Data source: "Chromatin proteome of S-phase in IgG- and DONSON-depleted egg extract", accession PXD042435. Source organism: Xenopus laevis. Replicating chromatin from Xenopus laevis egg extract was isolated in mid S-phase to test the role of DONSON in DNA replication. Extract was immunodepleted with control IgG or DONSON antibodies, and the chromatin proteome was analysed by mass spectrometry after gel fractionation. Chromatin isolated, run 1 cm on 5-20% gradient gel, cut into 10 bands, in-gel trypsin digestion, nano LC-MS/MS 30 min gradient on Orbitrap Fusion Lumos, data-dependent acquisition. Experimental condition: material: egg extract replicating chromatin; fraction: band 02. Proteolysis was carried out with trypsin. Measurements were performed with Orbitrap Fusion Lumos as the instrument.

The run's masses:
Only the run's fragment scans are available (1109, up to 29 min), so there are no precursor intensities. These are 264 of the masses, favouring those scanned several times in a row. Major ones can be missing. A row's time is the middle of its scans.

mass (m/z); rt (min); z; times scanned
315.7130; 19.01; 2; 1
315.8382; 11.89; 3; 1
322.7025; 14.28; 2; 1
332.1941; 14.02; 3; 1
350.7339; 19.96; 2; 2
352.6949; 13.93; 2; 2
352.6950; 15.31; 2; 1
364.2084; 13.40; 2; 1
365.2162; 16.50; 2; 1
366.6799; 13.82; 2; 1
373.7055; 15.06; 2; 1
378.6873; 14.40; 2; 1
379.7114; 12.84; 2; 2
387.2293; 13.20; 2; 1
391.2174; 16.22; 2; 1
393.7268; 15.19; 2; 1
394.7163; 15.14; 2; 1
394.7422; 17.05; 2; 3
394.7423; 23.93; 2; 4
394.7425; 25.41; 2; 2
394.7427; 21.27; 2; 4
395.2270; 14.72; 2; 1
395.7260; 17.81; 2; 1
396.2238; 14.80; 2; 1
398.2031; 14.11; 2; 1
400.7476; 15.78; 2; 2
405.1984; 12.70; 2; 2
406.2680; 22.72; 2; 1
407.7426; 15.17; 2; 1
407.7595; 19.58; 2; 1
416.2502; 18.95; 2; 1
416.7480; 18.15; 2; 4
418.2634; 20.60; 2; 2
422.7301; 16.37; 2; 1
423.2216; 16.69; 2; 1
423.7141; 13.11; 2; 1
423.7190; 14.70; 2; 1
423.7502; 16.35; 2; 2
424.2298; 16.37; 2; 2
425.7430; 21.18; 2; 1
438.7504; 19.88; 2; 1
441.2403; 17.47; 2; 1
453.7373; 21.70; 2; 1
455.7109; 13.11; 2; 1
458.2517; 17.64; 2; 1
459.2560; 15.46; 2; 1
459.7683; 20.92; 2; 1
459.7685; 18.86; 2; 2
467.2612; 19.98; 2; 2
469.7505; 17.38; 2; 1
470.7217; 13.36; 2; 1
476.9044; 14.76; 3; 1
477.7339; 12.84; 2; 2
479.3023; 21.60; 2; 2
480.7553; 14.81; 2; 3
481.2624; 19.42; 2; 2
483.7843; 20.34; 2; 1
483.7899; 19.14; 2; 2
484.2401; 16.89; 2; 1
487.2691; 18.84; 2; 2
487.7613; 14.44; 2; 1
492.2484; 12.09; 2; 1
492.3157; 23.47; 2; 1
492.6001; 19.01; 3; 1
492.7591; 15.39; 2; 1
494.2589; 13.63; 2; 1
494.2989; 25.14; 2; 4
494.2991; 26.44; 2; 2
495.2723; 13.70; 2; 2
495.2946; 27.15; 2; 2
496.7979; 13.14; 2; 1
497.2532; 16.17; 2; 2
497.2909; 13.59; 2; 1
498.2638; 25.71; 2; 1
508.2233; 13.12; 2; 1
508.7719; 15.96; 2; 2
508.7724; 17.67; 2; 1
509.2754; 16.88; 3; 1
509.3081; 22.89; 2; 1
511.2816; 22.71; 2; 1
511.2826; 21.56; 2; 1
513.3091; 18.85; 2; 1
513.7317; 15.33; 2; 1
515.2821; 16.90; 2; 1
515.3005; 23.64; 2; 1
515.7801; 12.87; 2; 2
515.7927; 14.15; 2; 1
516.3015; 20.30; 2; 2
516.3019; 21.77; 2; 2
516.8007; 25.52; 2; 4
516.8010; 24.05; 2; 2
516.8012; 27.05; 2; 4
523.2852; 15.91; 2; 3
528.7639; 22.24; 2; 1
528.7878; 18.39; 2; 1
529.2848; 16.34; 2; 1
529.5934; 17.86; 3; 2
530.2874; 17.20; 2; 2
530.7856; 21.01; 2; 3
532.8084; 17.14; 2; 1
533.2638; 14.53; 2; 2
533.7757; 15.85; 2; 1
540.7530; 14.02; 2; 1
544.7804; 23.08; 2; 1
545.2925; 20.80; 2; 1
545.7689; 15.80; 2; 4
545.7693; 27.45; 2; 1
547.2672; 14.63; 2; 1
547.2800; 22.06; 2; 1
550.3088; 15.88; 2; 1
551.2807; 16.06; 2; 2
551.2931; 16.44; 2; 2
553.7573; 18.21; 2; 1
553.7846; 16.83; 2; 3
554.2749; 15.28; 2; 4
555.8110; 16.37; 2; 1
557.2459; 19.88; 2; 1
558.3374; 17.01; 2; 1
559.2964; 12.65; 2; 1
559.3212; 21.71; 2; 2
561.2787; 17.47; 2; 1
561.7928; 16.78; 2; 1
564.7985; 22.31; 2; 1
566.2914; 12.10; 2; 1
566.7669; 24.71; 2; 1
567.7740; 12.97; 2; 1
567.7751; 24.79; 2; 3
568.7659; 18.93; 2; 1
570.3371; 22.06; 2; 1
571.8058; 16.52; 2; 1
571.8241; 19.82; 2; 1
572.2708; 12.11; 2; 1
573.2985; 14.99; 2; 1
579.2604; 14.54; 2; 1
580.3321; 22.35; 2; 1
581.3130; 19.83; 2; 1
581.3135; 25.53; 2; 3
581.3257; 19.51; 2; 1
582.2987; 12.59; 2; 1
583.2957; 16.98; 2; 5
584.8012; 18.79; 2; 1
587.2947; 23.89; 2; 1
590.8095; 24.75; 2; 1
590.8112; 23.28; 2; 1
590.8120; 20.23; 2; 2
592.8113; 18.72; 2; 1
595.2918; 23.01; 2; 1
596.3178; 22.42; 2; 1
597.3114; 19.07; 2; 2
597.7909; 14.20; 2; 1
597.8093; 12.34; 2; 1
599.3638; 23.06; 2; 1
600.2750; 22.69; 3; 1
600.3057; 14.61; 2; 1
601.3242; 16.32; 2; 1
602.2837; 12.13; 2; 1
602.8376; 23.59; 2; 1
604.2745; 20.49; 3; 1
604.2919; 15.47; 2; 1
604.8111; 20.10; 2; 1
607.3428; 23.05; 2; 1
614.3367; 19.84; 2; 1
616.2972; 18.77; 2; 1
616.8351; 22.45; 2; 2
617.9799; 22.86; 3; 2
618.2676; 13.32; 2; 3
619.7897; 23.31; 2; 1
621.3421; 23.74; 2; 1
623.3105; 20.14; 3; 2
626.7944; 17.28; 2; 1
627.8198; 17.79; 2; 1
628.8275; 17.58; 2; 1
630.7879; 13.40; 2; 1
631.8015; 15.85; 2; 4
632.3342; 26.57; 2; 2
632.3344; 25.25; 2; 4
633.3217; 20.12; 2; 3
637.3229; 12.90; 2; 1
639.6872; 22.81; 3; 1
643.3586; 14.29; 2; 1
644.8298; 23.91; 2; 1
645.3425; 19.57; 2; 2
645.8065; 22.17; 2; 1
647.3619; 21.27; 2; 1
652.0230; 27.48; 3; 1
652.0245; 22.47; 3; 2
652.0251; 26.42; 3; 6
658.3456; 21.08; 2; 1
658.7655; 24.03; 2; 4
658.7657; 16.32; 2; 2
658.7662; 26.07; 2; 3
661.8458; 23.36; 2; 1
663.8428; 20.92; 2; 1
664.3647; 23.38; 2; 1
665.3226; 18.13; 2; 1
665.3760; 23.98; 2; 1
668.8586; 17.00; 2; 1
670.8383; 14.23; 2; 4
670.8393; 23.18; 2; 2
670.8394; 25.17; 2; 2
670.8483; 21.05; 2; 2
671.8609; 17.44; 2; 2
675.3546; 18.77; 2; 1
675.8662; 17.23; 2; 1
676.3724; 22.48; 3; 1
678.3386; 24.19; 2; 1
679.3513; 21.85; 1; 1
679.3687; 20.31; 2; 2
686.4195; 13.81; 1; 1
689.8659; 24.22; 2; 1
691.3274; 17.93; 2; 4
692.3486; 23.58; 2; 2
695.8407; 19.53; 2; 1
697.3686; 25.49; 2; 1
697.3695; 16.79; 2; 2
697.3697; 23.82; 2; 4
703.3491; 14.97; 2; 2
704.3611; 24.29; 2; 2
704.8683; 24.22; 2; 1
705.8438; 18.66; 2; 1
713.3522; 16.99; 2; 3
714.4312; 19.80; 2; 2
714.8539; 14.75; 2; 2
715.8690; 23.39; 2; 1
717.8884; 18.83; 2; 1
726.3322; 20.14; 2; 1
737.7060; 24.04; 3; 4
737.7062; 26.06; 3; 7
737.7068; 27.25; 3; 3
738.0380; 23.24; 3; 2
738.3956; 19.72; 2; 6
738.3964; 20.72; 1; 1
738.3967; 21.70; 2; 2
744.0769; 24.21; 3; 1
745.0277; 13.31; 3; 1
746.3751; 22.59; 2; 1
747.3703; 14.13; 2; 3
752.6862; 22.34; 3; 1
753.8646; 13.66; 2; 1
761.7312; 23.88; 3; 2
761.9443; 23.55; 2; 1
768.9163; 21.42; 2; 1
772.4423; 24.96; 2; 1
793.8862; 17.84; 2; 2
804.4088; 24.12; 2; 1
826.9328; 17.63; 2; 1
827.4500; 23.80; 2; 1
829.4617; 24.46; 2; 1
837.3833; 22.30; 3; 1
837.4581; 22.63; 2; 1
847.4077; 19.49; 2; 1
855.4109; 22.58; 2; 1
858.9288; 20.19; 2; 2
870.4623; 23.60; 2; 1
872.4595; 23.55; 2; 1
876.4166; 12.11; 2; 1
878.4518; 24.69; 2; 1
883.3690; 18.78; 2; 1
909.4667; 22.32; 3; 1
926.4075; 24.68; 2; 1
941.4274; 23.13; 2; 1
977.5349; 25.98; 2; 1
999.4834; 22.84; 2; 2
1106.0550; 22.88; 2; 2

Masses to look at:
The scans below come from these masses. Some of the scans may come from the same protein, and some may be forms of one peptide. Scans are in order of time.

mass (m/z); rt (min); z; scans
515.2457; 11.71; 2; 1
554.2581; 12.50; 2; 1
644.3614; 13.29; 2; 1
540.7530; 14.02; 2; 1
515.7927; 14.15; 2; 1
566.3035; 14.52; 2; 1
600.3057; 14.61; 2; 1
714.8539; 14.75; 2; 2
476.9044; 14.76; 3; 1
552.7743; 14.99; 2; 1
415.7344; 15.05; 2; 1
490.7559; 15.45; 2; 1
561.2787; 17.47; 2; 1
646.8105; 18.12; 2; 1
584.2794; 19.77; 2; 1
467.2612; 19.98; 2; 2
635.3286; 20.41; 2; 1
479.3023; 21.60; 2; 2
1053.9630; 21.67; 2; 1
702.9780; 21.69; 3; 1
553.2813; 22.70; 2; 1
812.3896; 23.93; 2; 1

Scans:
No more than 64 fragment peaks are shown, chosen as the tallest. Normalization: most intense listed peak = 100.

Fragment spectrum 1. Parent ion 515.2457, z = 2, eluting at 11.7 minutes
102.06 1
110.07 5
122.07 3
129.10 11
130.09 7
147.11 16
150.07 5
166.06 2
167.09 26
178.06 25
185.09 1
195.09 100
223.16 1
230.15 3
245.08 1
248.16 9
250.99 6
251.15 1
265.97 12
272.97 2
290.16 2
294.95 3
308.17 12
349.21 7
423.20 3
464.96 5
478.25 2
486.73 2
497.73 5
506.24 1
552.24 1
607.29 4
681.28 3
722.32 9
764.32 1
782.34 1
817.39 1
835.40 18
Match: GHLDEETTK (very strong)
Source protein: Plectin isoform X1 (plec.S, A0A8J1L4U2)
Ion assignments:
m/z 102.06: E immonium
m/z 110.07: H immonium
m/z 129.10: y1-H2O
m/z 130.09: y1-NH3
m/z 147.11: y1
m/z 167.09: a2
m/z 195.09: b2
m/z 223.16: HL-CO internal
m/z 230.15: y2-H2O
m/z 245.08: DE internal
m/z 248.16: y2
m/z 251.15: HL internal
m/z 290.16: b3-H2O
m/z 308.17: b3
m/z 349.21: y3
m/z 423.20: b4
m/z 478.25: y4
m/z 486.73: y8++
m/z 506.24: p-H2O++
m/z 552.24: b5
m/z 607.29: y5
m/z 681.28: b6
m/z 722.32: y6
m/z 764.32: b7-H2O
m/z 782.34: b7
m/z 817.39: y7-H2O
m/z 835.40: y7

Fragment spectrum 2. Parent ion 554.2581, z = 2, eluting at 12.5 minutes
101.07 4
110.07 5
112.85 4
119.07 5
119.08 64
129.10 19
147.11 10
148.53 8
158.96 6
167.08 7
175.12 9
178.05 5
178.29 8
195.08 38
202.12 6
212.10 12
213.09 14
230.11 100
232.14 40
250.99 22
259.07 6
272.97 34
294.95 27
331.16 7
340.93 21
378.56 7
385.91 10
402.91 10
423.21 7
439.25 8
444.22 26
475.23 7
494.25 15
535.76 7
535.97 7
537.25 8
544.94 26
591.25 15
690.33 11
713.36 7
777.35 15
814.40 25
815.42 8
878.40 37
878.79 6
Match: TQTSVM[Oxidation]PN[Deamidated]GR (very strong)
Source protein: Plectin isoform X1 (plec.S, A0A8J1L4U2)
Ion assignments:
m/z 101.07: Q immonium
m/z 175.12: y1
m/z 202.12: a2
m/z 212.10: b2-H2O
m/z 213.09: b2-NH3
m/z 230.11: b2
m/z 232.14: y2
m/z 331.16: b3
m/z 444.22: y4
m/z 591.25: y5
m/z 690.33: y6
m/z 777.35: y7
m/z 814.40: y8-CH4SO
m/z 878.40: y8

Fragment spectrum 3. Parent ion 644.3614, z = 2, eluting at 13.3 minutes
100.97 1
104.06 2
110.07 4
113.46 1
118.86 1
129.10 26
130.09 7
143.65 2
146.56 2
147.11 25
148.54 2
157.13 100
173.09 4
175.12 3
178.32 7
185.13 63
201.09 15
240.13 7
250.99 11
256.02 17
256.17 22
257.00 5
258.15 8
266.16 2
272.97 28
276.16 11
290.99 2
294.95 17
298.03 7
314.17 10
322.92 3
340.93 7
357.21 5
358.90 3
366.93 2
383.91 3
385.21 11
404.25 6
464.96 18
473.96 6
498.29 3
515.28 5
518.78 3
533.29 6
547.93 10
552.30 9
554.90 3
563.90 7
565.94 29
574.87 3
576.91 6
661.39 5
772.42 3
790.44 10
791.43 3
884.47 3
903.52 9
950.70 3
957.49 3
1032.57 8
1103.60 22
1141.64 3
Match: AIAELEKEKEK (very strong)
Source protein: Plectin isoform X1 (plec.S, A0A8J1L4U2)
Ion assignments:
m/z 129.10: y1-H2O
m/z 130.09: y1-NH3
m/z 147.11: y1
m/z 157.13: a2
m/z 173.09: AE-CO internal
m/z 185.13: b2
m/z 201.09: AE internal
m/z 256.17: b3
m/z 258.15: y2-H2O
m/z 276.16: y2
m/z 314.17: IAE internal
m/z 357.21: a4
m/z 385.21: b4
m/z 404.25: y3
m/z 498.29: b5
m/z 515.28: y4-H2O
m/z 533.29: y4
m/z 552.30: y9++
m/z 661.39: y5
m/z 772.42: y6-H2O
m/z 790.44: y6
m/z 884.47: b8
m/z 903.52: y7
m/z 1032.57: y8
m/z 1103.60: y9

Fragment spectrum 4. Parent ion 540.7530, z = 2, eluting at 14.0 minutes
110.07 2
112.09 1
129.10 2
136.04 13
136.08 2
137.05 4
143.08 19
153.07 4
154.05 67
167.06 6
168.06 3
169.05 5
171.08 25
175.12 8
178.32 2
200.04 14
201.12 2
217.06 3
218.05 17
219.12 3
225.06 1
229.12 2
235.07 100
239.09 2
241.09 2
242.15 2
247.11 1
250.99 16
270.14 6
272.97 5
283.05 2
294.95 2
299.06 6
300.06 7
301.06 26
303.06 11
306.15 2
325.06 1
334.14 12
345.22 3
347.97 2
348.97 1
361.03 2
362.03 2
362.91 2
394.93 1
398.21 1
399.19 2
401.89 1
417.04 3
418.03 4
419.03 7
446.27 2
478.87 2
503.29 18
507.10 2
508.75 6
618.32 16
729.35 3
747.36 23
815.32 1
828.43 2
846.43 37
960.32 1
Match: SM[Oxidation]VEDGTGLR (very strong)
Source protein: Plectin isoform X1 (plec.S, A0A8J1L4U2)
Ion assignments:
m/z 112.09: R-NH3 immonium
m/z 171.08: b2-CH4SO
m/z 175.12: y1
m/z 201.12: VE-CO internal
m/z 217.06: b2-H2O
m/z 219.12: M[Oxidation]V-CO internal
m/z 229.12: VE internal
m/z 235.07: b2
m/z 247.11: M[Oxidation]V internal
m/z 270.14: b3-CH4SO
m/z 306.15: a3
m/z 334.14: b3
m/z 345.22: y3
m/z 399.19: b4-CH4SO
m/z 446.27: y4
m/z 503.29: y5
m/z 508.75: p-CH4SO++
m/z 618.32: y6
m/z 729.35: y7-H2O
m/z 747.36: y7
m/z 828.43: y8-H2O
m/z 846.43: y8

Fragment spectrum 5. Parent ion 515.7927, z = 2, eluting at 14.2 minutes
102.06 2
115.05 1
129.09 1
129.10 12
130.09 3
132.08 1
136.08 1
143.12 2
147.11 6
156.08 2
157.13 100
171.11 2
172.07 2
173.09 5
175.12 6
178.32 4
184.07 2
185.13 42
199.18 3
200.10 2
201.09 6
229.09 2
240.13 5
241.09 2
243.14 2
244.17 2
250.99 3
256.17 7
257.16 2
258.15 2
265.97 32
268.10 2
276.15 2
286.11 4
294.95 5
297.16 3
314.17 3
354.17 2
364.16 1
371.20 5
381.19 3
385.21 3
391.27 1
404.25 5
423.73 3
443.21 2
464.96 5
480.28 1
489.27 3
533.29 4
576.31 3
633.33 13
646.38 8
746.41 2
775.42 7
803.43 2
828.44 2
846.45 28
Compared with scan 3, this peptide measures about 257.14 Da lighter. Recurring here: scan 3's b2, b3, b4, y1, y2, y3 and y4. Shifted by that mass, divided by the ion's charge: that scan's y7 to 646.38 (y5 here), y8 to 775.42 (y6 here), y9 to 846.45 (y7 here), y9++ to 423.73 (y7++ here).
Match: AIAELEKEK (very strong)
Source protein: Plectin isoform X1 (plec.S, A0A8J1L4U2)
Ion assignments:
m/z 102.06: E immonium
m/z 129.10: y1-H2O
m/z 130.09: y1-NH3
m/z 147.11: y1
m/z 157.13: a2
m/z 173.09: AE-CO internal
m/z 185.13: b2
m/z 201.09: AE internal
m/z 243.14: EL internal
m/z 256.17: b3
m/z 258.15: y2-H2O
m/z 276.15: y2
m/z 314.17: IAE internal
m/z 385.21: b4
m/z 404.25: y3
m/z 423.73: y7++
m/z 443.21: AELE internal
m/z 480.28: y8++
m/z 533.29: y4
m/z 646.38: y5
m/z 775.42: y6
m/z 828.44: y7-H2O
m/z 846.45: y7

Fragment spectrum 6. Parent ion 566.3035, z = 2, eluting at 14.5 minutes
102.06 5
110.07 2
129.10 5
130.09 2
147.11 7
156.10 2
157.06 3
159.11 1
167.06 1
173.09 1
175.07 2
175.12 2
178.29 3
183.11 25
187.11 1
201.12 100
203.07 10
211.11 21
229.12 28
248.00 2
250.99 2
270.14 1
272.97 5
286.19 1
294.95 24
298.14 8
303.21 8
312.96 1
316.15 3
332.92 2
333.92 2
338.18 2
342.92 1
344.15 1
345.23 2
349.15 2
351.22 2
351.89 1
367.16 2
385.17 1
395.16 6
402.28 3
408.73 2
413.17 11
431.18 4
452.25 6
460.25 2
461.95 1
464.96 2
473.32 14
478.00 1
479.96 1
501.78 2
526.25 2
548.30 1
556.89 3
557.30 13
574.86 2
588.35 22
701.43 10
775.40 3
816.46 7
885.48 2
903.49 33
Match: EVSDLDAVRK (very strong)
Source protein: Plectin isoform X1 (plec.S, A0A8J1L4U2)
Ion assignments:
m/z 102.06: a1
m/z 129.10: y1-H2O
m/z 130.09: y1-NH3
m/z 147.11: y1
m/z 159.11: VS-CO internal
m/z 175.07: SD-CO internal
m/z 187.11: VS internal
m/z 201.12: a2
m/z 203.07: SD internal
m/z 211.11: b2-H2O
m/z 229.12: b2
m/z 286.19: y2-NH3
m/z 298.14: b3-H2O
m/z 303.21: y2
m/z 316.15: b3
m/z 344.15: DLD internal
m/z 351.22: y6++
m/z 402.28: y3
m/z 408.73: y7++
m/z 413.17: b4-H2O
m/z 431.18: b4
m/z 452.25: y8++
m/z 473.32: y4
m/z 501.78: y9++
m/z 526.25: b5-H2O
m/z 557.30: p-H2O++
m/z 588.35: y5
m/z 701.43: y6
m/z 816.46: y7
m/z 885.48: y8-H2O
m/z 903.49: y8

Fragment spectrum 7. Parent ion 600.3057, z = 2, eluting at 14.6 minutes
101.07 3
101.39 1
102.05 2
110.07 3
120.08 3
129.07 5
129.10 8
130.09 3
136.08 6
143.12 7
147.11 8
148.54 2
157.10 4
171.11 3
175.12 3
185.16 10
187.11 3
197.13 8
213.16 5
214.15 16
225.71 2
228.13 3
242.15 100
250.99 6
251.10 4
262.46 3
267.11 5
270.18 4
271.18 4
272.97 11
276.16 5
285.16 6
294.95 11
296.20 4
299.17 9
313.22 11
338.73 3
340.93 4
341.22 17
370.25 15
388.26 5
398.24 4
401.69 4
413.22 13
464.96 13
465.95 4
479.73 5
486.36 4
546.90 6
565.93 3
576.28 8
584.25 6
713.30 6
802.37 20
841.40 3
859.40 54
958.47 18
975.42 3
Match: AGIVGPEYHEK (very strong)
Source protein: Plectin isoform X1 (plec.S, A0A8J1L4U2)
Ion assignments:
m/z 101.07: a2
m/z 102.05: E immonium
m/z 110.07: H immonium
m/z 129.07: b2
m/z 129.10: y1-H2O
m/z 130.09: y1-NH3
m/z 136.08: Y immonium
m/z 143.12: GI-CO internal
m/z 147.11: y1
m/z 157.10: VG internal
m/z 171.11: GI internal
m/z 185.16: IV-CO internal
m/z 213.16: IV internal
m/z 214.15: a3
m/z 242.15: b3
m/z 267.11: HE internal
m/z 270.18: GIV internal
m/z 276.16: y2
m/z 313.22: a4
m/z 341.22: b4
m/z 370.25: a5
m/z 398.24: b5
m/z 401.69: y6++
m/z 413.22: y3
m/z 479.73: y8++
m/z 576.28: y4
m/z 802.37: y6
m/z 859.40: y7
m/z 958.47: y8

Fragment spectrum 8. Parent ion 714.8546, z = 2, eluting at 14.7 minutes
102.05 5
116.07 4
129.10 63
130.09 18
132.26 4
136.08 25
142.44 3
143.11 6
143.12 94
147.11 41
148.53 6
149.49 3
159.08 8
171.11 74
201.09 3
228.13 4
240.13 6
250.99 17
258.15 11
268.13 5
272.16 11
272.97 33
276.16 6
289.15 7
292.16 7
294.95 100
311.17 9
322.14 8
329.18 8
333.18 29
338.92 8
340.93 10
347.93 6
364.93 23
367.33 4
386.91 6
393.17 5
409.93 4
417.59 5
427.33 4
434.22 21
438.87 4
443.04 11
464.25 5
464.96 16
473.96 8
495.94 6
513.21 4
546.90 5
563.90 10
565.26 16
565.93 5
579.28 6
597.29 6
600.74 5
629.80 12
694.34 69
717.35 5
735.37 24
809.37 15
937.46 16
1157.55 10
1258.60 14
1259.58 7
Match: AVTGYKDPYTGEK (very strong)
Source protein: Plectin isoform X1 (plec.S, A0A8J1L4U2)
Ion assignments:
m/z 102.05: E immonium
m/z 129.10: y1-H2O
m/z 130.09: y1-NH3
m/z 136.08: Y immonium
m/z 143.12: a2
m/z 147.11: y1
m/z 159.08: TG internal
m/z 171.11: b2
m/z 258.15: y2-H2O
m/z 272.16: b3
m/z 276.16: y2
m/z 292.16: YK internal
m/z 311.17: b4-H2O
m/z 322.14: TGY internal
m/z 329.18: b4
m/z 333.18: y3
m/z 434.22: y4
m/z 579.28: y10++
m/z 597.29: y5
m/z 629.80: y11++
m/z 694.34: y6
m/z 717.35: b7-H2O
m/z 735.37: b7
m/z 809.37: y7
m/z 937.46: y8
m/z 1157.55: y10
m/z 1258.60: y11

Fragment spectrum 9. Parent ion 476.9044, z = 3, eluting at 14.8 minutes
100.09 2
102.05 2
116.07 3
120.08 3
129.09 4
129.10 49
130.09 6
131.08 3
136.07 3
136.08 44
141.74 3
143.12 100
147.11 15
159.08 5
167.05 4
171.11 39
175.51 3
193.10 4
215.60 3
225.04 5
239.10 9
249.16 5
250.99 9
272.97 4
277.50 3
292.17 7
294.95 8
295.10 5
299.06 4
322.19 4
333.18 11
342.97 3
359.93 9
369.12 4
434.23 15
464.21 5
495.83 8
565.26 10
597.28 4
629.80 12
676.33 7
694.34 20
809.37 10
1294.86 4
Same neutral mass as scan 8, in a different charge state and at about the same time. The peaks in common include that scan's b2, y1, y3, y4, y5, y6, y7 and y11++.
Match: AVTGYKDPYTGEK (very strong)
Source protein: Plectin isoform X1 (plec.S, A0A8J1L4U2)
Ion assignments:
m/z 102.05: E immonium
m/z 129.10: y1-H2O
m/z 130.09: y1-NH3
m/z 131.08: TG-CO internal
m/z 136.08: Y immonium
m/z 143.12: a2
m/z 147.11: y1
m/z 159.08: TG internal
m/z 171.11: b2
m/z 292.17: YK internal
m/z 333.18: y3
m/z 434.23: y4
m/z 464.21: GYKD internal
m/z 597.28: y5
m/z 629.80: y11++
m/z 676.33: y6-H2O
m/z 694.34: y6
m/z 809.37: y7

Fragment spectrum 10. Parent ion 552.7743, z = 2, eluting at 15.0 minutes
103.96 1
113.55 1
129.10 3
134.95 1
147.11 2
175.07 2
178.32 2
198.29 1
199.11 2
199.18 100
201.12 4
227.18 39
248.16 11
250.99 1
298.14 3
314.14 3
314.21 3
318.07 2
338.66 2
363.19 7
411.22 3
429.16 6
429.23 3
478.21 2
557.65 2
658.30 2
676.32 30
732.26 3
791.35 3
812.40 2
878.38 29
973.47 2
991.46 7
Match: ILSDPTDDTK (very strong)
Source protein: Plectin isoform X1 (plec.S, A0A8J1L4U2)
Ion assignments:
m/z 129.10: y1-H2O
m/z 147.11: y1
m/z 199.11: PT internal
m/z 199.18: a2
m/z 201.12: LS internal
m/z 227.18: b2
m/z 248.16: y2
m/z 314.14: DPT internal
m/z 314.21: b3
m/z 338.66: y6++
m/z 363.19: y3
m/z 411.22: b4-H2O
m/z 429.16: DPTD internal
m/z 429.23: b4
m/z 478.21: y4
m/z 658.30: y6-H2O
m/z 676.32: y6
m/z 791.35: y7
m/z 878.38: y8
m/z 973.47: y9-H2O
m/z 991.46: y9

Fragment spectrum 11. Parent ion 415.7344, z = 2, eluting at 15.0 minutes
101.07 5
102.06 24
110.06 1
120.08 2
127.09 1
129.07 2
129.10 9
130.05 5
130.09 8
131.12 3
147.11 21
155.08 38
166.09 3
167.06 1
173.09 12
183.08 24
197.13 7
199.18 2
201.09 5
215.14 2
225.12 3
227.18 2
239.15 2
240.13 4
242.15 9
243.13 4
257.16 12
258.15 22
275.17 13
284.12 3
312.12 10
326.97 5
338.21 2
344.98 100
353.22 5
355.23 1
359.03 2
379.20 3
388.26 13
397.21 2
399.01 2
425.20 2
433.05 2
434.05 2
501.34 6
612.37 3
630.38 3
Match: EAELLQK (strong)
Source protein: Plectin isoform X1 (plec.S, A0A8J1L4U2)
Ion assignments:
m/z 101.07: Q immonium
m/z 102.06: a1
m/z 129.10: y1-H2O
m/z 130.09: y1-NH3
m/z 147.11: y1
m/z 173.09: a2
m/z 183.08: b2-H2O
m/z 199.18: LL-CO internal
m/z 201.09: b2
m/z 215.14: EL-CO internal
m/z 225.12: EL-H2O internal
m/z 227.18: LL internal
m/z 242.15: LQ internal
m/z 243.13: EL internal
m/z 257.16: y2-H2O
m/z 258.15: y2-NH3
m/z 275.17: y2
m/z 312.12: b3-H2O
m/z 355.23: LLQ internal
m/z 388.26: y3
m/z 425.20: b4-H2O
m/z 501.34: y4
m/z 612.37: y5-H2O
m/z 630.38: y5

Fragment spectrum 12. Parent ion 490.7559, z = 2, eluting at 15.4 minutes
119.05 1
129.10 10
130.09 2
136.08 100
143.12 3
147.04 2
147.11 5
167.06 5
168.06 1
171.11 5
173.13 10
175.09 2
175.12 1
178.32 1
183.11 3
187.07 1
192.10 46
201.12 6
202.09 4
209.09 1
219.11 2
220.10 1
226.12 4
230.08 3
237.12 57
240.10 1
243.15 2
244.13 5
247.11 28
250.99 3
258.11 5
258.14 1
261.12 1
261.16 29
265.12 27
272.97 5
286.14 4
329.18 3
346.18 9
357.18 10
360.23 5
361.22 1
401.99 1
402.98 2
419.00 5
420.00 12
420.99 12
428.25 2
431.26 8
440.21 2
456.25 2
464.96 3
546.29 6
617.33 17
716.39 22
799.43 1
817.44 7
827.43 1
Match: YTVADAVNK (very strong)
Source protein: Plectin isoform X1 (plec.S, A0A8J1L4U2)
Ion assignments:
m/z 129.10: y1-H2O
m/z 130.09: y1-NH3
m/z 136.08: Y immonium
m/z 143.12: VA-CO internal
m/z 147.11: y1
m/z 171.11: VA internal
m/z 173.13: TV-CO internal
m/z 183.11: TV-H2O internal
m/z 187.07: AD internal
m/z 201.12: TV internal
m/z 237.12: a2
m/z 243.15: y2-H2O
m/z 244.13: y2-NH3
m/z 247.11: b2-H2O
m/z 258.11: ADA internal
m/z 261.16: y2
m/z 265.12: b2
m/z 286.14: VAD internal
m/z 346.18: b3-H2O
m/z 357.18: VADA internal
m/z 360.23: y3
m/z 431.26: y4
m/z 546.29: y5
m/z 617.33: y6
m/z 716.39: y7
m/z 799.43: y8-H2O
m/z 817.44: y8

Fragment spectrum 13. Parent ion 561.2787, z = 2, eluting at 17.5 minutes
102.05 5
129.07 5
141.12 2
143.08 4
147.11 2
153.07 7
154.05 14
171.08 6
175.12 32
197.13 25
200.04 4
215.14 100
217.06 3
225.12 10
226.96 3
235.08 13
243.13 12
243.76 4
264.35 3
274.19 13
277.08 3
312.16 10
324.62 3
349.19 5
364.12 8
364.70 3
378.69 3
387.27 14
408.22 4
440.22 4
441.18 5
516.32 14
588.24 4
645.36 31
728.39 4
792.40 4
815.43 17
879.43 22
Match: EISM[Oxidation]EELVR (very strong)
Source protein: Plectin isoform X1 (plec.S, A0A8J1L4U2)
Ion assignments:
m/z 102.05: a1
m/z 175.12: y1
m/z 215.14: a2
m/z 217.06: SM[Oxidation]-H2O internal
m/z 225.12: b2-H2O
m/z 235.08: SM[Oxidation] internal
m/z 243.13: b2
m/z 274.19: y2
m/z 277.08: M[Oxidation]E internal
m/z 312.16: b3-H2O
m/z 364.12: SM[Oxidation]E internal
m/z 387.27: y3
m/z 408.22: y7-CH4SO++
m/z 440.22: y7++
m/z 516.32: y4
m/z 588.24: b5-H2O
m/z 645.36: y5
m/z 728.39: y6-CH4SO
m/z 879.43: y7

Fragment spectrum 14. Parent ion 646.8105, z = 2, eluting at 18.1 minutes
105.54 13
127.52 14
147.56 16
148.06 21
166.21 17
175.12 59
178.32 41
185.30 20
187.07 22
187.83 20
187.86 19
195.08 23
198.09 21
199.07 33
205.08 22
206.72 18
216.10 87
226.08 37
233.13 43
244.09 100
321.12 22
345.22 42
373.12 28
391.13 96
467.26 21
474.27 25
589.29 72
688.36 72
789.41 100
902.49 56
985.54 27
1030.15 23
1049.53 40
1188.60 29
Match: NEM[Oxidation]LTVDEAVR (very strong)
Source protein: Plectin isoform X1 (plec.S, A0A8J1L4U2)
Ion assignments:
m/z 175.12: y1
m/z 216.10: a2
m/z 226.08: b2-H2O
m/z 244.09: b2
m/z 345.22: y3
m/z 373.12: b3-H2O
m/z 391.13: b3
m/z 474.27: y4
m/z 589.29: y5
m/z 688.36: y6
m/z 789.41: y7
m/z 902.49: y8
m/z 1049.53: y9

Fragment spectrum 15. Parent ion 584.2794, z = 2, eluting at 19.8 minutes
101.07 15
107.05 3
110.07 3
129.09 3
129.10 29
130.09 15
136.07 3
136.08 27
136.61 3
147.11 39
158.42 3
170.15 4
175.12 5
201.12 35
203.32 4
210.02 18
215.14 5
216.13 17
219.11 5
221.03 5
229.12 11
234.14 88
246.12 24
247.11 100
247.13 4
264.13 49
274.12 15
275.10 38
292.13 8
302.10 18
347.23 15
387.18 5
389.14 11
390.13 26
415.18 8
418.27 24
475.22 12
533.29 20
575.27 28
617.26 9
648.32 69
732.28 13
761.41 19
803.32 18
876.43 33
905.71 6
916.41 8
Match: QYDIDDALSK (very strong)
Source protein: Plectin isoform X1 (plec.S, A0A8J1L4U2)
Ion assignments:
m/z 101.07: a1
m/z 129.10: y1-H2O
m/z 130.09: y1-NH3
m/z 136.08: Y immonium
m/z 147.11: y1
m/z 201.12: LS internal
m/z 216.13: y2-H2O
m/z 229.12: DI internal
m/z 234.14: y2
m/z 264.13: a2
m/z 274.12: b2-H2O
m/z 275.10: b2-NH3
m/z 292.13: b2
m/z 302.10: DDA internal
m/z 347.23: y3
m/z 389.14: b3-H2O
m/z 390.13: b3-NH3
m/z 415.18: IDDA internal
m/z 418.27: y4
m/z 533.29: y5
m/z 575.27: p-H2O++
m/z 648.32: y6
m/z 732.28: b6-H2O
m/z 761.41: y7
m/z 803.32: b7-H2O
m/z 876.43: y8

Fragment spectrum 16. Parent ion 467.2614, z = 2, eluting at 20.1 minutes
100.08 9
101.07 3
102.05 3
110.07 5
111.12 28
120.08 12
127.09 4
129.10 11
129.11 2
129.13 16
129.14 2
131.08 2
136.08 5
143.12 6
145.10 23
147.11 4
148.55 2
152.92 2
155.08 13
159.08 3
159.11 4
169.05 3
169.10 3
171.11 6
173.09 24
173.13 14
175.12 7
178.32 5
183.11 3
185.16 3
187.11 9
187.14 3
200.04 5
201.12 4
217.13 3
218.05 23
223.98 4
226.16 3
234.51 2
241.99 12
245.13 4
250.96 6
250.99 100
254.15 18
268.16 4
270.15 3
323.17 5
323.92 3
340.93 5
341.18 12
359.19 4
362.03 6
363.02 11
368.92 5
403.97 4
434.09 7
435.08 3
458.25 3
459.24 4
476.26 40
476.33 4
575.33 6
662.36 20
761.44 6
Match: ATVSVPFGR (very strong)
Source protein: Plectin isoform X1 (plec.S, A0A8J1L4U2)
Ion assignments:
m/z 120.08: F immonium
m/z 145.10: a2
m/z 155.08: b2-H2O
m/z 173.09: b2
m/z 175.12: y1
m/z 254.15: b3-H2O
m/z 323.17: y6-NH3++
m/z 341.18: b4-H2O
m/z 359.19: b4
m/z 458.25: y4-H2O
m/z 459.24: y4-NH3
m/z 476.26: y4
m/z 575.33: y5
m/z 662.36: y6
m/z 761.44: y7

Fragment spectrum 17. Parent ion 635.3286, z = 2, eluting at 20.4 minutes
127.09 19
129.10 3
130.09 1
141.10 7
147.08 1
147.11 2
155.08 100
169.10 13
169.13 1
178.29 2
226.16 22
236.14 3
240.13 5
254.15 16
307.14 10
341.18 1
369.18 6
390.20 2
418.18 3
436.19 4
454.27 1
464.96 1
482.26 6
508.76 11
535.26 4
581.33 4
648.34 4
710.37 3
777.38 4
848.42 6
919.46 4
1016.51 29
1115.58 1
Match: GPVPAAELVEC[Carbamidomethyl]K (very strong)
Source protein: Plectin isoform X1 (plec.S, A0A8J1L4U2)
Ion assignments:
m/z 127.09: a2
m/z 129.10: y1-H2O
m/z 130.09: y1-NH3
m/z 141.10: PA-CO internal
m/z 147.11: y1
m/z 155.08: b2
m/z 169.10: PA internal
m/z 226.16: a3
m/z 236.14: b3-H2O
m/z 240.13: PAA internal
m/z 254.15: b3
m/z 307.14: y2
m/z 369.18: PAAE internal
m/z 418.18: y3-H2O
m/z 436.19: y3
m/z 482.26: PAAEL internal
m/z 508.76: y9++
m/z 535.26: y4
m/z 581.33: PAAELV internal
m/z 648.34: y5
m/z 777.38: y6
m/z 848.42: y7
m/z 919.46: y8
m/z 1016.51: y9
m/z 1115.58: y10

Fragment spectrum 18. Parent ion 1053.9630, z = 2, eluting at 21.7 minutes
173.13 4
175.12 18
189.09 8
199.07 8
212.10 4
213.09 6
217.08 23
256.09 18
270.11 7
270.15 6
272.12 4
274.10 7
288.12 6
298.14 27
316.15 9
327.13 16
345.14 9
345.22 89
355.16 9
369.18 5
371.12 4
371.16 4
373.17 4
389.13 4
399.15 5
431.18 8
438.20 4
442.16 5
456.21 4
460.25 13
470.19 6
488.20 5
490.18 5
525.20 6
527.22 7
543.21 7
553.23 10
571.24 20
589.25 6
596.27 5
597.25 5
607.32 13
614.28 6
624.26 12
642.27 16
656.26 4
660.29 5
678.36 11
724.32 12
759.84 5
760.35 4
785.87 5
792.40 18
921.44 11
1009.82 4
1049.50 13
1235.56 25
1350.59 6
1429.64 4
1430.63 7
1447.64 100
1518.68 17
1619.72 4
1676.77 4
Match: DTVDGTAPDGEQENAFDGLR (very strong)
Source protein: Plectin isoform X1 (plec.S, A0A8J1L4U2)
Ion assignments:
m/z 175.12: y1
m/z 189.09: a2
m/z 199.07: b2-H2O
m/z 213.09: PD internal
m/z 217.08: b2
m/z 256.09: DGT-H2O internal
m/z 270.11: PDG internal
m/z 270.15: TAP internal
m/z 272.12: VDG internal
m/z 274.10: DGT internal
m/z 298.14: b3-H2O
m/z 316.15: b3
m/z 345.14: DGTA internal
m/z 345.22: y3
m/z 373.17: TVDG internal
m/z 431.18: b4
m/z 460.25: y4
m/z 470.19: b5-H2O
m/z 488.20: b5
m/z 571.24: b6-H2O
m/z 589.25: b6
m/z 607.32: y5
m/z 642.27: b7-H2O
m/z 660.29: b7
m/z 678.36: y6
m/z 724.32: y13++
m/z 759.84: y14++
m/z 792.40: y7
m/z 921.44: y8
m/z 1049.50: y9
m/z 1235.56: y11
m/z 1350.59: y12
m/z 1429.64: y13-H2O
m/z 1430.63: y13-NH3
m/z 1447.64: y13
m/z 1518.68: y14
m/z 1619.72: y15

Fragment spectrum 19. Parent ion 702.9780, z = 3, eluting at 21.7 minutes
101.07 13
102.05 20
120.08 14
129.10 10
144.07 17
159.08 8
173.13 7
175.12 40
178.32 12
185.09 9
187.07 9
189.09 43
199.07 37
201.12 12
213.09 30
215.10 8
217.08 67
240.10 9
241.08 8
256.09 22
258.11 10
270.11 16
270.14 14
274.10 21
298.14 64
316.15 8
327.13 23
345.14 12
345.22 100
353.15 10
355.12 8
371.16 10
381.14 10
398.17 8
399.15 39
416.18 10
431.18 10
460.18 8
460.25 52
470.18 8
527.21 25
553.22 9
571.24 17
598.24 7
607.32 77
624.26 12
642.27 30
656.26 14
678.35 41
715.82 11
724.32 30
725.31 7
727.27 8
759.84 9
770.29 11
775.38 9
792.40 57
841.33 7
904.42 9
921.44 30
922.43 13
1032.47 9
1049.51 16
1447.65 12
Same neutral mass as scan 18, in a different charge state and at about the same time. Recurring here: scan 18's y5, y6, y7, y8, y9, y13, y13++ and y14++.
Match: DTVDGTAPDGEQENAFDGLR (very strong)
Source protein: Plectin isoform X1 (plec.S, A0A8J1L4U2)
Ion assignments:
m/z 101.07: Q immonium
m/z 102.05: E immonium
m/z 120.08: F immonium
m/z 159.08: GT internal
m/z 173.13: TV-CO internal
m/z 175.12: y1
m/z 185.09: PD-CO internal
m/z 187.07: GE internal
m/z 189.09: a2
m/z 199.07: b2-H2O
m/z 201.12: TV internal
m/z 213.09: PD internal
m/z 215.10: VD internal
m/z 217.08: b2
m/z 240.10: EQ-H2O internal
m/z 256.09: DGT-H2O internal
m/z 258.11: EQ internal
m/z 270.11: PDG internal
m/z 270.14: TAP internal
m/z 274.10: DGT internal
m/z 298.14: b3-H2O
m/z 316.15: b3
m/z 345.14: DGTA internal
m/z 345.22: y3
m/z 399.15: PDGE internal
m/z 431.18: b4
m/z 460.25: y4
m/z 470.18: b5-H2O
m/z 527.21: PDGEQ internal
m/z 571.24: b6-H2O
m/z 607.32: y5
m/z 642.27: b7-H2O
m/z 656.26: PDGEQE internal
m/z 678.35: y6
m/z 715.82: y13-NH3++
m/z 724.32: y13++
m/z 759.84: y14++
m/z 775.38: y7-NH3
m/z 792.40: y7
m/z 904.42: y8-NH3
m/z 921.44: y8
m/z 1032.47: y9-NH3
m/z 1049.51: y9
m/z 1447.65: y13

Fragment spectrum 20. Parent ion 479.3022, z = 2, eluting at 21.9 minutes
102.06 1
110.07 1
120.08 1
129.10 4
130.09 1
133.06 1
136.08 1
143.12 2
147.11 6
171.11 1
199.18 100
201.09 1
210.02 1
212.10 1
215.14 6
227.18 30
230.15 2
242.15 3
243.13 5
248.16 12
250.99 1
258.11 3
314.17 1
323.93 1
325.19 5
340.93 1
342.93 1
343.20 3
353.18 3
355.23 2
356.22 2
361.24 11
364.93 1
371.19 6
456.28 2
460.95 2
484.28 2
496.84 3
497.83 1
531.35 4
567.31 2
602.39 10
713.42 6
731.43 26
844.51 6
Match: LLEAGILTK (very strong)
Source protein: Plectin isoform X1 (plec.S, A0A8J1L4U2)
Ion assignments:
m/z 102.06: E immonium
m/z 129.10: y1-H2O
m/z 130.09: y1-NH3
m/z 143.12: GI-CO internal
m/z 147.11: y1
m/z 171.11: GI internal
m/z 199.18: a2
m/z 201.09: EA internal
m/z 215.14: LT internal
m/z 227.18: b2
m/z 230.15: y2-H2O
m/z 242.15: AGI internal
m/z 243.13: LE internal
m/z 248.16: y2
m/z 258.11: EAG internal
m/z 314.17: LEA internal
m/z 355.23: AGIL internal
m/z 356.22: b3
m/z 361.24: y3
m/z 371.19: LEAG internal
m/z 456.28: a5
m/z 484.28: b5
m/z 531.35: y5
m/z 602.39: y6
m/z 713.42: y7-H2O
m/z 731.43: y7
m/z 844.51: y8

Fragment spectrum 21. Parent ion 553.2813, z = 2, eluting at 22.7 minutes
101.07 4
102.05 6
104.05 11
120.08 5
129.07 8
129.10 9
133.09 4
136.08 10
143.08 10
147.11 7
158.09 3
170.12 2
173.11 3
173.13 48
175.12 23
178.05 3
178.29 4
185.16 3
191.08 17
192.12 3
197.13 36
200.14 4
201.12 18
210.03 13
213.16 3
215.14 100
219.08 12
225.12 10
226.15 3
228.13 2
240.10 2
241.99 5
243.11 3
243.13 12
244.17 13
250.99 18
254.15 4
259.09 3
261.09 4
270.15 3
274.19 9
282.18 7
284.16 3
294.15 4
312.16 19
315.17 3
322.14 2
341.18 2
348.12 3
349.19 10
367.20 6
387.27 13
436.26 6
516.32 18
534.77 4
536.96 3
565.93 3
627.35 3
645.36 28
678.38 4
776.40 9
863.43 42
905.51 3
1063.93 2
Compared with scan 13, the neutral mass is about 15.99 Da lighter. Shared peaks include scan 13's b2, y1, y2, y3, y4 and y5. Shifted by that mass: scan 13's y7 to 863.43.
Match: EISMEELVR (very strong)
Source protein: Plectin isoform X1 (plec.S, A0A8J1L4U2)
Ion assignments:
m/z 102.05: a1
m/z 104.05: M immonium
m/z 158.09: y1-NH3
m/z 173.13: IS-CO internal
m/z 175.12: y1
m/z 185.16: LV-CO internal
m/z 191.08: SM-CO internal
m/z 201.12: IS internal
m/z 213.16: LV internal
m/z 215.14: a2
m/z 219.08: SM internal
m/z 225.12: b2-H2O
m/z 243.13: b2
m/z 259.09: EE internal
m/z 261.09: ME internal
m/z 274.19: y2
m/z 312.16: b3-H2O
m/z 348.12: SME internal
m/z 387.27: y3
m/z 516.32: y4
m/z 627.35: y5-H2O
m/z 645.36: y5
m/z 776.40: y6
m/z 863.43: y7

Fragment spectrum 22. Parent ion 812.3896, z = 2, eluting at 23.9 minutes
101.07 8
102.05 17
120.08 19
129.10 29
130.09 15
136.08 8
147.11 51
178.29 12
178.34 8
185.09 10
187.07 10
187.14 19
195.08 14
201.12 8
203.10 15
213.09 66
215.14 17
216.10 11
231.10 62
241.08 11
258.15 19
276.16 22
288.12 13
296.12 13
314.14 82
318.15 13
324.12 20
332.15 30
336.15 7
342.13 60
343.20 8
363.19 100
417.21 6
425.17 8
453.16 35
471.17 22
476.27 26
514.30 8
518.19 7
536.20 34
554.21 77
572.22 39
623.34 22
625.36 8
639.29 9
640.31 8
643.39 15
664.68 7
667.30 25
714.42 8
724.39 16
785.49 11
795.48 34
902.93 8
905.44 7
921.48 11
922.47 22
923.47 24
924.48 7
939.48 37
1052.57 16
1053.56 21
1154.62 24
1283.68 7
Match: [Gln->pyro-Glu]-QETETLQSTFLSEK (very strong)
Source protein: Plectin isoform X1 (plec.S, A0A8J1L4U2)
Ion assignments:
m/z 101.07: Q immonium
m/z 102.05: E immonium
m/z 120.08: F immonium
m/z 129.10: y1-H2O
m/z 130.09: y1-NH3
m/z 147.11: y1
m/z 187.14: TL-CO internal
m/z 201.12: LS internal
m/z 203.10: ET-CO internal
m/z 213.09: a2
m/z 215.14: TL internal
m/z 216.10: QS internal
m/z 231.10: ET internal
m/z 241.08: b2
m/z 258.15: y2-H2O
m/z 276.16: y2
m/z 314.14: a3
m/z 318.15: STF-H2O internal
m/z 324.12: b3-H2O
m/z 332.15: TET internal
m/z 336.15: STF internal
m/z 342.13: b3
m/z 343.20: TLQ internal
m/z 363.19: y3
m/z 453.16: b4-H2O
m/z 471.17: b4
m/z 476.27: y4
m/z 554.21: b5-H2O
m/z 572.22: b5
m/z 623.34: y5
m/z 667.30: b6-H2O
m/z 724.39: y6
m/z 921.48: y8-H2O
m/z 939.48: y8
m/z 1052.57: y9
m/z 1053.56: y9 iso1

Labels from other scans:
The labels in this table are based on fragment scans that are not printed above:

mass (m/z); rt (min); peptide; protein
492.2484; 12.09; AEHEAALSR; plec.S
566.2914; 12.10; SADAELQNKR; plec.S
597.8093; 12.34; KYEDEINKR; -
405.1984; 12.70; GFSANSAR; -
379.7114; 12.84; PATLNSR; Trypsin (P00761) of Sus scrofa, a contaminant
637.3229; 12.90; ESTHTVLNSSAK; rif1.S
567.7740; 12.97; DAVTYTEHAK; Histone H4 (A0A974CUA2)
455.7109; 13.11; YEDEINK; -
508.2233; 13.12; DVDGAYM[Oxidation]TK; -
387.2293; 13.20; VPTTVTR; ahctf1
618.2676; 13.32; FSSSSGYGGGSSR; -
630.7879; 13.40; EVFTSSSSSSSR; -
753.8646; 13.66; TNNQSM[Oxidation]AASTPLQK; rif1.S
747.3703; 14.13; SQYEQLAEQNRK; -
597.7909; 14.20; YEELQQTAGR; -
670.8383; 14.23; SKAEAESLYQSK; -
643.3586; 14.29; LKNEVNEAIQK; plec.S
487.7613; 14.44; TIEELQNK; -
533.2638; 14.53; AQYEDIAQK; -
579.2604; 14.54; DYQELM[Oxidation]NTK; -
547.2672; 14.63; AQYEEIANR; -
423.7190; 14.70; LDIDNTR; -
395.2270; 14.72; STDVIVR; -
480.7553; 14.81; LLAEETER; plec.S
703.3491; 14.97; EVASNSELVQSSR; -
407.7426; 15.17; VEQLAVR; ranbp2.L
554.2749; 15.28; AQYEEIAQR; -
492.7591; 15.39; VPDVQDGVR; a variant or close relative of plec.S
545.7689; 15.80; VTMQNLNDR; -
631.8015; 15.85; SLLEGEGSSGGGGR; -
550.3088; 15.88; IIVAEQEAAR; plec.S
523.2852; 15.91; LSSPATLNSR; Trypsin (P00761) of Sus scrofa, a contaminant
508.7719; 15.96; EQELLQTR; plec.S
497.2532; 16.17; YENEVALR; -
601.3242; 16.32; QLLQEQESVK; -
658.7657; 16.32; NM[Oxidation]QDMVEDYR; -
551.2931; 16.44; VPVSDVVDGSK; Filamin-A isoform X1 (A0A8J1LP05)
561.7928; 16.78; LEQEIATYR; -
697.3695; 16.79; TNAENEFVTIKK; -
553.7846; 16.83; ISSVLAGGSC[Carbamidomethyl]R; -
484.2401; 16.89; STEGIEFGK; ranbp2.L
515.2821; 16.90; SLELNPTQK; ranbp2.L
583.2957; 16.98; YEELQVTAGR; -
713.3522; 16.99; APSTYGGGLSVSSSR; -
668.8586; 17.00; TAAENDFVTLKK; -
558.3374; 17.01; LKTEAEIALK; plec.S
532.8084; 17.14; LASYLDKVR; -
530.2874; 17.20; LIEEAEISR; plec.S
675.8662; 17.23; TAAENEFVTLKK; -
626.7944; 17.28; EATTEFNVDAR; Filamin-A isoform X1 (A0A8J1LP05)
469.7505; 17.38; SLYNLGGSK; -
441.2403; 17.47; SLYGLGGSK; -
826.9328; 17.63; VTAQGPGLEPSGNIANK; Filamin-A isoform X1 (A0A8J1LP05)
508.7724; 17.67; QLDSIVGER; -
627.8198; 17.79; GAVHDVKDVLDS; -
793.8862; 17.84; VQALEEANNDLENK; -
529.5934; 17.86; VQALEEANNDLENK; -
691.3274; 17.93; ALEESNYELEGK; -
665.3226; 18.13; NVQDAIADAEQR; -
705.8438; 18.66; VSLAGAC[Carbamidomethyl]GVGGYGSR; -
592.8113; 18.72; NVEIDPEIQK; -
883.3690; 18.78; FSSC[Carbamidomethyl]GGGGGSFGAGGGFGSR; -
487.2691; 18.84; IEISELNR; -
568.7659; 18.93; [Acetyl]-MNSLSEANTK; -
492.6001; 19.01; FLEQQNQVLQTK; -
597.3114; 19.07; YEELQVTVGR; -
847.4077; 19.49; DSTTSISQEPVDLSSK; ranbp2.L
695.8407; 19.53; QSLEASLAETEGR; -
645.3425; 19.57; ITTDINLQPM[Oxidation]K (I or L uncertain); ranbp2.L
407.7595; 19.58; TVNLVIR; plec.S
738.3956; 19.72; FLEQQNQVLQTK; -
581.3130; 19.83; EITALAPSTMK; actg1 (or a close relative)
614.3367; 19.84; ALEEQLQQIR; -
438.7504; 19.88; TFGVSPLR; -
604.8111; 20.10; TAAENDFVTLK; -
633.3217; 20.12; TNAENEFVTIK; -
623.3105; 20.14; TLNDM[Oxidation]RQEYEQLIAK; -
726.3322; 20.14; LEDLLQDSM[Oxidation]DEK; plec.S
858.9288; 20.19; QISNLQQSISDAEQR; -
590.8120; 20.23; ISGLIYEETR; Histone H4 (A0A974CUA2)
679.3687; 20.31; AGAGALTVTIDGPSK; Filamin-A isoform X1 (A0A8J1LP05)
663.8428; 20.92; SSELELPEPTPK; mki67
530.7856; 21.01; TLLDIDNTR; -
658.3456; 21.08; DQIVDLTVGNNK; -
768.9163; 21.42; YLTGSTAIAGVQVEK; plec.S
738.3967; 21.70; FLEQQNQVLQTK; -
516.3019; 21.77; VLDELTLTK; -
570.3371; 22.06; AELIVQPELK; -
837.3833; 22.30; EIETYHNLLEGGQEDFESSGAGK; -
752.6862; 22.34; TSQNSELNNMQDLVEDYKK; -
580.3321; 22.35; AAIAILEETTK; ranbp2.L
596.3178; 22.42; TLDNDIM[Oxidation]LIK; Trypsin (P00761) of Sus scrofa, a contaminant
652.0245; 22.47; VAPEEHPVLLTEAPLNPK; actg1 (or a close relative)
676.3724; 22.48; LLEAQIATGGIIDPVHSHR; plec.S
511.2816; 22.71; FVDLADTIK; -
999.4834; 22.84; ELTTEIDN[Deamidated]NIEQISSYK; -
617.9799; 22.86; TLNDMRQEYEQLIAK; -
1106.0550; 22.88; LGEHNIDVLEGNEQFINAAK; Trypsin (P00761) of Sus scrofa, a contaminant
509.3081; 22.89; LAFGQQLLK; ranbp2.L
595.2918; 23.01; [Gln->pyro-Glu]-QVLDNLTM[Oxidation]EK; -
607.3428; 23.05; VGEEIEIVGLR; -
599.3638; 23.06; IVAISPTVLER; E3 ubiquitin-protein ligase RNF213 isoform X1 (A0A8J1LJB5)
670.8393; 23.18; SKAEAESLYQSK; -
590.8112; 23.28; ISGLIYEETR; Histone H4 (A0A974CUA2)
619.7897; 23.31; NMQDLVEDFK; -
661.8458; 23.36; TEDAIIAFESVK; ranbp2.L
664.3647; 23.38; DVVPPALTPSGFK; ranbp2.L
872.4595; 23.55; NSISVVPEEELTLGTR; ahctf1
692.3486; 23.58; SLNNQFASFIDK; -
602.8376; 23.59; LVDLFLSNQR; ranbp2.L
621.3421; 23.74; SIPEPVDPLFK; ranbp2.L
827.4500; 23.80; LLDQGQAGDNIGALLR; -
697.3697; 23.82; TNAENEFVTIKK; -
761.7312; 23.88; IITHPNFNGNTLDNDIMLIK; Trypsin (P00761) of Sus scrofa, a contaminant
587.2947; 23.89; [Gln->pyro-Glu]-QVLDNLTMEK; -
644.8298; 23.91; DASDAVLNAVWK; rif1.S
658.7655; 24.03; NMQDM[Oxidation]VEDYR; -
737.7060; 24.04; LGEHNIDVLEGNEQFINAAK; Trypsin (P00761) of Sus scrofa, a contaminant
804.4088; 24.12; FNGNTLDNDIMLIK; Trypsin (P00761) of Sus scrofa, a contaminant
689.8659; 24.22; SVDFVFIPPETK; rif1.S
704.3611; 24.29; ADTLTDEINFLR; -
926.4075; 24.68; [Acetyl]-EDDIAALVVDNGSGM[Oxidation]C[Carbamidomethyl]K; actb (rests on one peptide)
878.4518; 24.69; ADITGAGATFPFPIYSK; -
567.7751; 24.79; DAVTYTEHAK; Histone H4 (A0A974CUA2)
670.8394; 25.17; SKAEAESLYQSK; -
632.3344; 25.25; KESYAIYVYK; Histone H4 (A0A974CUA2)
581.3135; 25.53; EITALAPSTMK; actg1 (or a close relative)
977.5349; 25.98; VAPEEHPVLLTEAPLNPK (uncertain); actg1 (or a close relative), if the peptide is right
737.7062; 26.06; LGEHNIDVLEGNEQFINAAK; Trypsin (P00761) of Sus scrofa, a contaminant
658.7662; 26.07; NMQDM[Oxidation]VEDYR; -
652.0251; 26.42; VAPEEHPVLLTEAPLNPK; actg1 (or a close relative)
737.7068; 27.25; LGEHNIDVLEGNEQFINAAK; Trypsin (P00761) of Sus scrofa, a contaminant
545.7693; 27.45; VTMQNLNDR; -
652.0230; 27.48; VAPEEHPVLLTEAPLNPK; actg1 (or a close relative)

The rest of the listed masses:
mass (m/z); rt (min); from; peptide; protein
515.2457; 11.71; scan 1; GHLDEETTK; plec.S
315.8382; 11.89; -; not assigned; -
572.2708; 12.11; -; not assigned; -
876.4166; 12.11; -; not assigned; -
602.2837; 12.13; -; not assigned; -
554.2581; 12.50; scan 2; TQTSVM[Oxidation]PN[Deamidated]GR; plec.S
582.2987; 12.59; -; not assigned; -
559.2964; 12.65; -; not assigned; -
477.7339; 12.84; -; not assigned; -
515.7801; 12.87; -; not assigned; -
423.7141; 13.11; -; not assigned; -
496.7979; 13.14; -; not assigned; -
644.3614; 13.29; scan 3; AIAELEKEKEK; plec.S
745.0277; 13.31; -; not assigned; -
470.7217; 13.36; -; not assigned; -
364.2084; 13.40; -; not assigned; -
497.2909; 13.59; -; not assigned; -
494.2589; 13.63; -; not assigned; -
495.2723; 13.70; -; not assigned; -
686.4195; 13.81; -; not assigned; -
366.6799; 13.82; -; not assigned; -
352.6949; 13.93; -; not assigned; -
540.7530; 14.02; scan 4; SM[Oxidation]VEDGTGLR; plec.S
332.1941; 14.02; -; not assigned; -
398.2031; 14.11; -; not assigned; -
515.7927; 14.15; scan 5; AIAELEKEK; plec.S
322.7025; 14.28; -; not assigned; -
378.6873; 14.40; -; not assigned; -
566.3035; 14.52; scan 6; EVSDLDAVRK; plec.S
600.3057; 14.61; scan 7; AGIVGPEYHEK; plec.S
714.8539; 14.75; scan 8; AVTGYKDPYTGEK; plec.S
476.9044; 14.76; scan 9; AVTGYKDPYTGEK; plec.S
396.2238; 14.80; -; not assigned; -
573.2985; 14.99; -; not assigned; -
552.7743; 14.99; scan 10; ILSDPTDDTK; plec.S
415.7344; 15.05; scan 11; EAELLQK; plec.S
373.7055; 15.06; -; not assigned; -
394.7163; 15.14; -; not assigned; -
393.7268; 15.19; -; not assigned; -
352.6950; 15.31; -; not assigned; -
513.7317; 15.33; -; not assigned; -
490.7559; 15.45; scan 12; YTVADAVNK; plec.S
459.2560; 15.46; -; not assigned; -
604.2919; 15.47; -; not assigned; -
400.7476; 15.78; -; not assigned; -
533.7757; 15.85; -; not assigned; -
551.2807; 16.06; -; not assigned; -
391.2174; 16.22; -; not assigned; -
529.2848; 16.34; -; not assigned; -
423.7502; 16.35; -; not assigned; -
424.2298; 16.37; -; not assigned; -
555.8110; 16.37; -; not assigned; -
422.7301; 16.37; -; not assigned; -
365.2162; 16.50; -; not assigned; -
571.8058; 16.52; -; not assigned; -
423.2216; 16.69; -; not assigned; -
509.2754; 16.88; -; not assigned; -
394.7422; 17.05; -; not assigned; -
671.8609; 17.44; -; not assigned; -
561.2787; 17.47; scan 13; EISM[Oxidation]EELVR; plec.S
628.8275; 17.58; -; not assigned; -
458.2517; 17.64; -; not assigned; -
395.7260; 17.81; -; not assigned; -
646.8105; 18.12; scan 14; NEM[Oxidation]LTVDEAVR; plec.S
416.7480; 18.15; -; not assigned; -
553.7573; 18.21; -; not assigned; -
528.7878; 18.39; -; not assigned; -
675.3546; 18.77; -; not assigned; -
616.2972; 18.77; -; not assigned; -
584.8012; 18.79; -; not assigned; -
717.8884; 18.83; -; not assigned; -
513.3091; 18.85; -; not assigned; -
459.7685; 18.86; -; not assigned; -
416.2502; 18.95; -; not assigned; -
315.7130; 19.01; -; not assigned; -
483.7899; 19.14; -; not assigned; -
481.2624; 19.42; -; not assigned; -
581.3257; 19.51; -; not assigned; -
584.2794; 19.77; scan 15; QYDIDDALSK; plec.S
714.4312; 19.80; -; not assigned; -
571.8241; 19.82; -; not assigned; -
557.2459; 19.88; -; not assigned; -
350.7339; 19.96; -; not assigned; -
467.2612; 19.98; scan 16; ATVSVPFGR; plec.S
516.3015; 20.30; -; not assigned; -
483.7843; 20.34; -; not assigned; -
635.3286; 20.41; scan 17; GPVPAAELVEC[Carbamidomethyl]K; plec.S
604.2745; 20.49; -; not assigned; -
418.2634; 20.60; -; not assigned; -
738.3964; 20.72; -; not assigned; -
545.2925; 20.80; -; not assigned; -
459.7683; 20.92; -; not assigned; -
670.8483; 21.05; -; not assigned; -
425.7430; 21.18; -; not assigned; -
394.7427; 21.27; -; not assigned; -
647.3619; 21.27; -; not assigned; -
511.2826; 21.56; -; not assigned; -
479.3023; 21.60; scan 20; LLEAGILTK; plec.S
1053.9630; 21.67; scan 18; DTVDGTAPDGEQENAFDGLR; plec.S
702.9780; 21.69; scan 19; DTVDGTAPDGEQENAFDGLR; plec.S
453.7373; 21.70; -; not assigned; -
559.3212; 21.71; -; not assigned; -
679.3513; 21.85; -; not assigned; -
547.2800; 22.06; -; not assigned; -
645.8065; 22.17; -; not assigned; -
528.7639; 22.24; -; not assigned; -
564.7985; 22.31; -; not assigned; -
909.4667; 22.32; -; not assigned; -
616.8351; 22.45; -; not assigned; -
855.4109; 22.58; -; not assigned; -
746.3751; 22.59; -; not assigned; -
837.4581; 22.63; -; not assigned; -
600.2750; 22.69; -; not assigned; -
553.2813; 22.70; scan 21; EISMEELVR; plec.S
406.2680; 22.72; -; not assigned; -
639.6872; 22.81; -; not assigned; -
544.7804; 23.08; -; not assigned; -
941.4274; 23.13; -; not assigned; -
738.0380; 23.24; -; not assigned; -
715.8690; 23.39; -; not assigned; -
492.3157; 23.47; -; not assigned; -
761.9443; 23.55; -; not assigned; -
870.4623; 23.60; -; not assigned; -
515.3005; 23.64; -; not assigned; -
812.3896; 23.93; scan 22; [Gln->pyro-Glu]-QETETLQSTFLSEK; plec.S
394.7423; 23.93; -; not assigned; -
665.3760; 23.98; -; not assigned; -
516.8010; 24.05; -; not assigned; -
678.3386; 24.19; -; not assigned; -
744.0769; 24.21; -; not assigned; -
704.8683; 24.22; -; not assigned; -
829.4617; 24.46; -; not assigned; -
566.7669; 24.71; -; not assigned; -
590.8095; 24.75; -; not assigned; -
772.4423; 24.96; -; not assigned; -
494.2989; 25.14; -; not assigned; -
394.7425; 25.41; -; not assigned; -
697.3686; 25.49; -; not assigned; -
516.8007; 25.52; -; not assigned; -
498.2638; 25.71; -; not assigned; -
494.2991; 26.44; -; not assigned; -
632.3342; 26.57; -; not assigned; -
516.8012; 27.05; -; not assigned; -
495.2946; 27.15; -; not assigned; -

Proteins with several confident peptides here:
- Scans 1, 2, 3, 4, 5, 6, 7, 8, 9, 10, 11, 12, 13, 14, 15, 16, 17, 18, 19, 20, 21 and 22: 19 peptides of Plectin isoform X1 (plec.S, A0A8J1L4U2). These scans cover residues 3289-3299, 3303-3309, 3324-3337, 3462-3491, 3499-3507, 3614-3626, 3683-3692, 3748-3756, 3819-3830, 3849-3858, 3924-3934, 4001-4009, 4576-4586, 4728-4736, 5039-5048, 5165-5173 and 5288-5297 of its 5414 residues.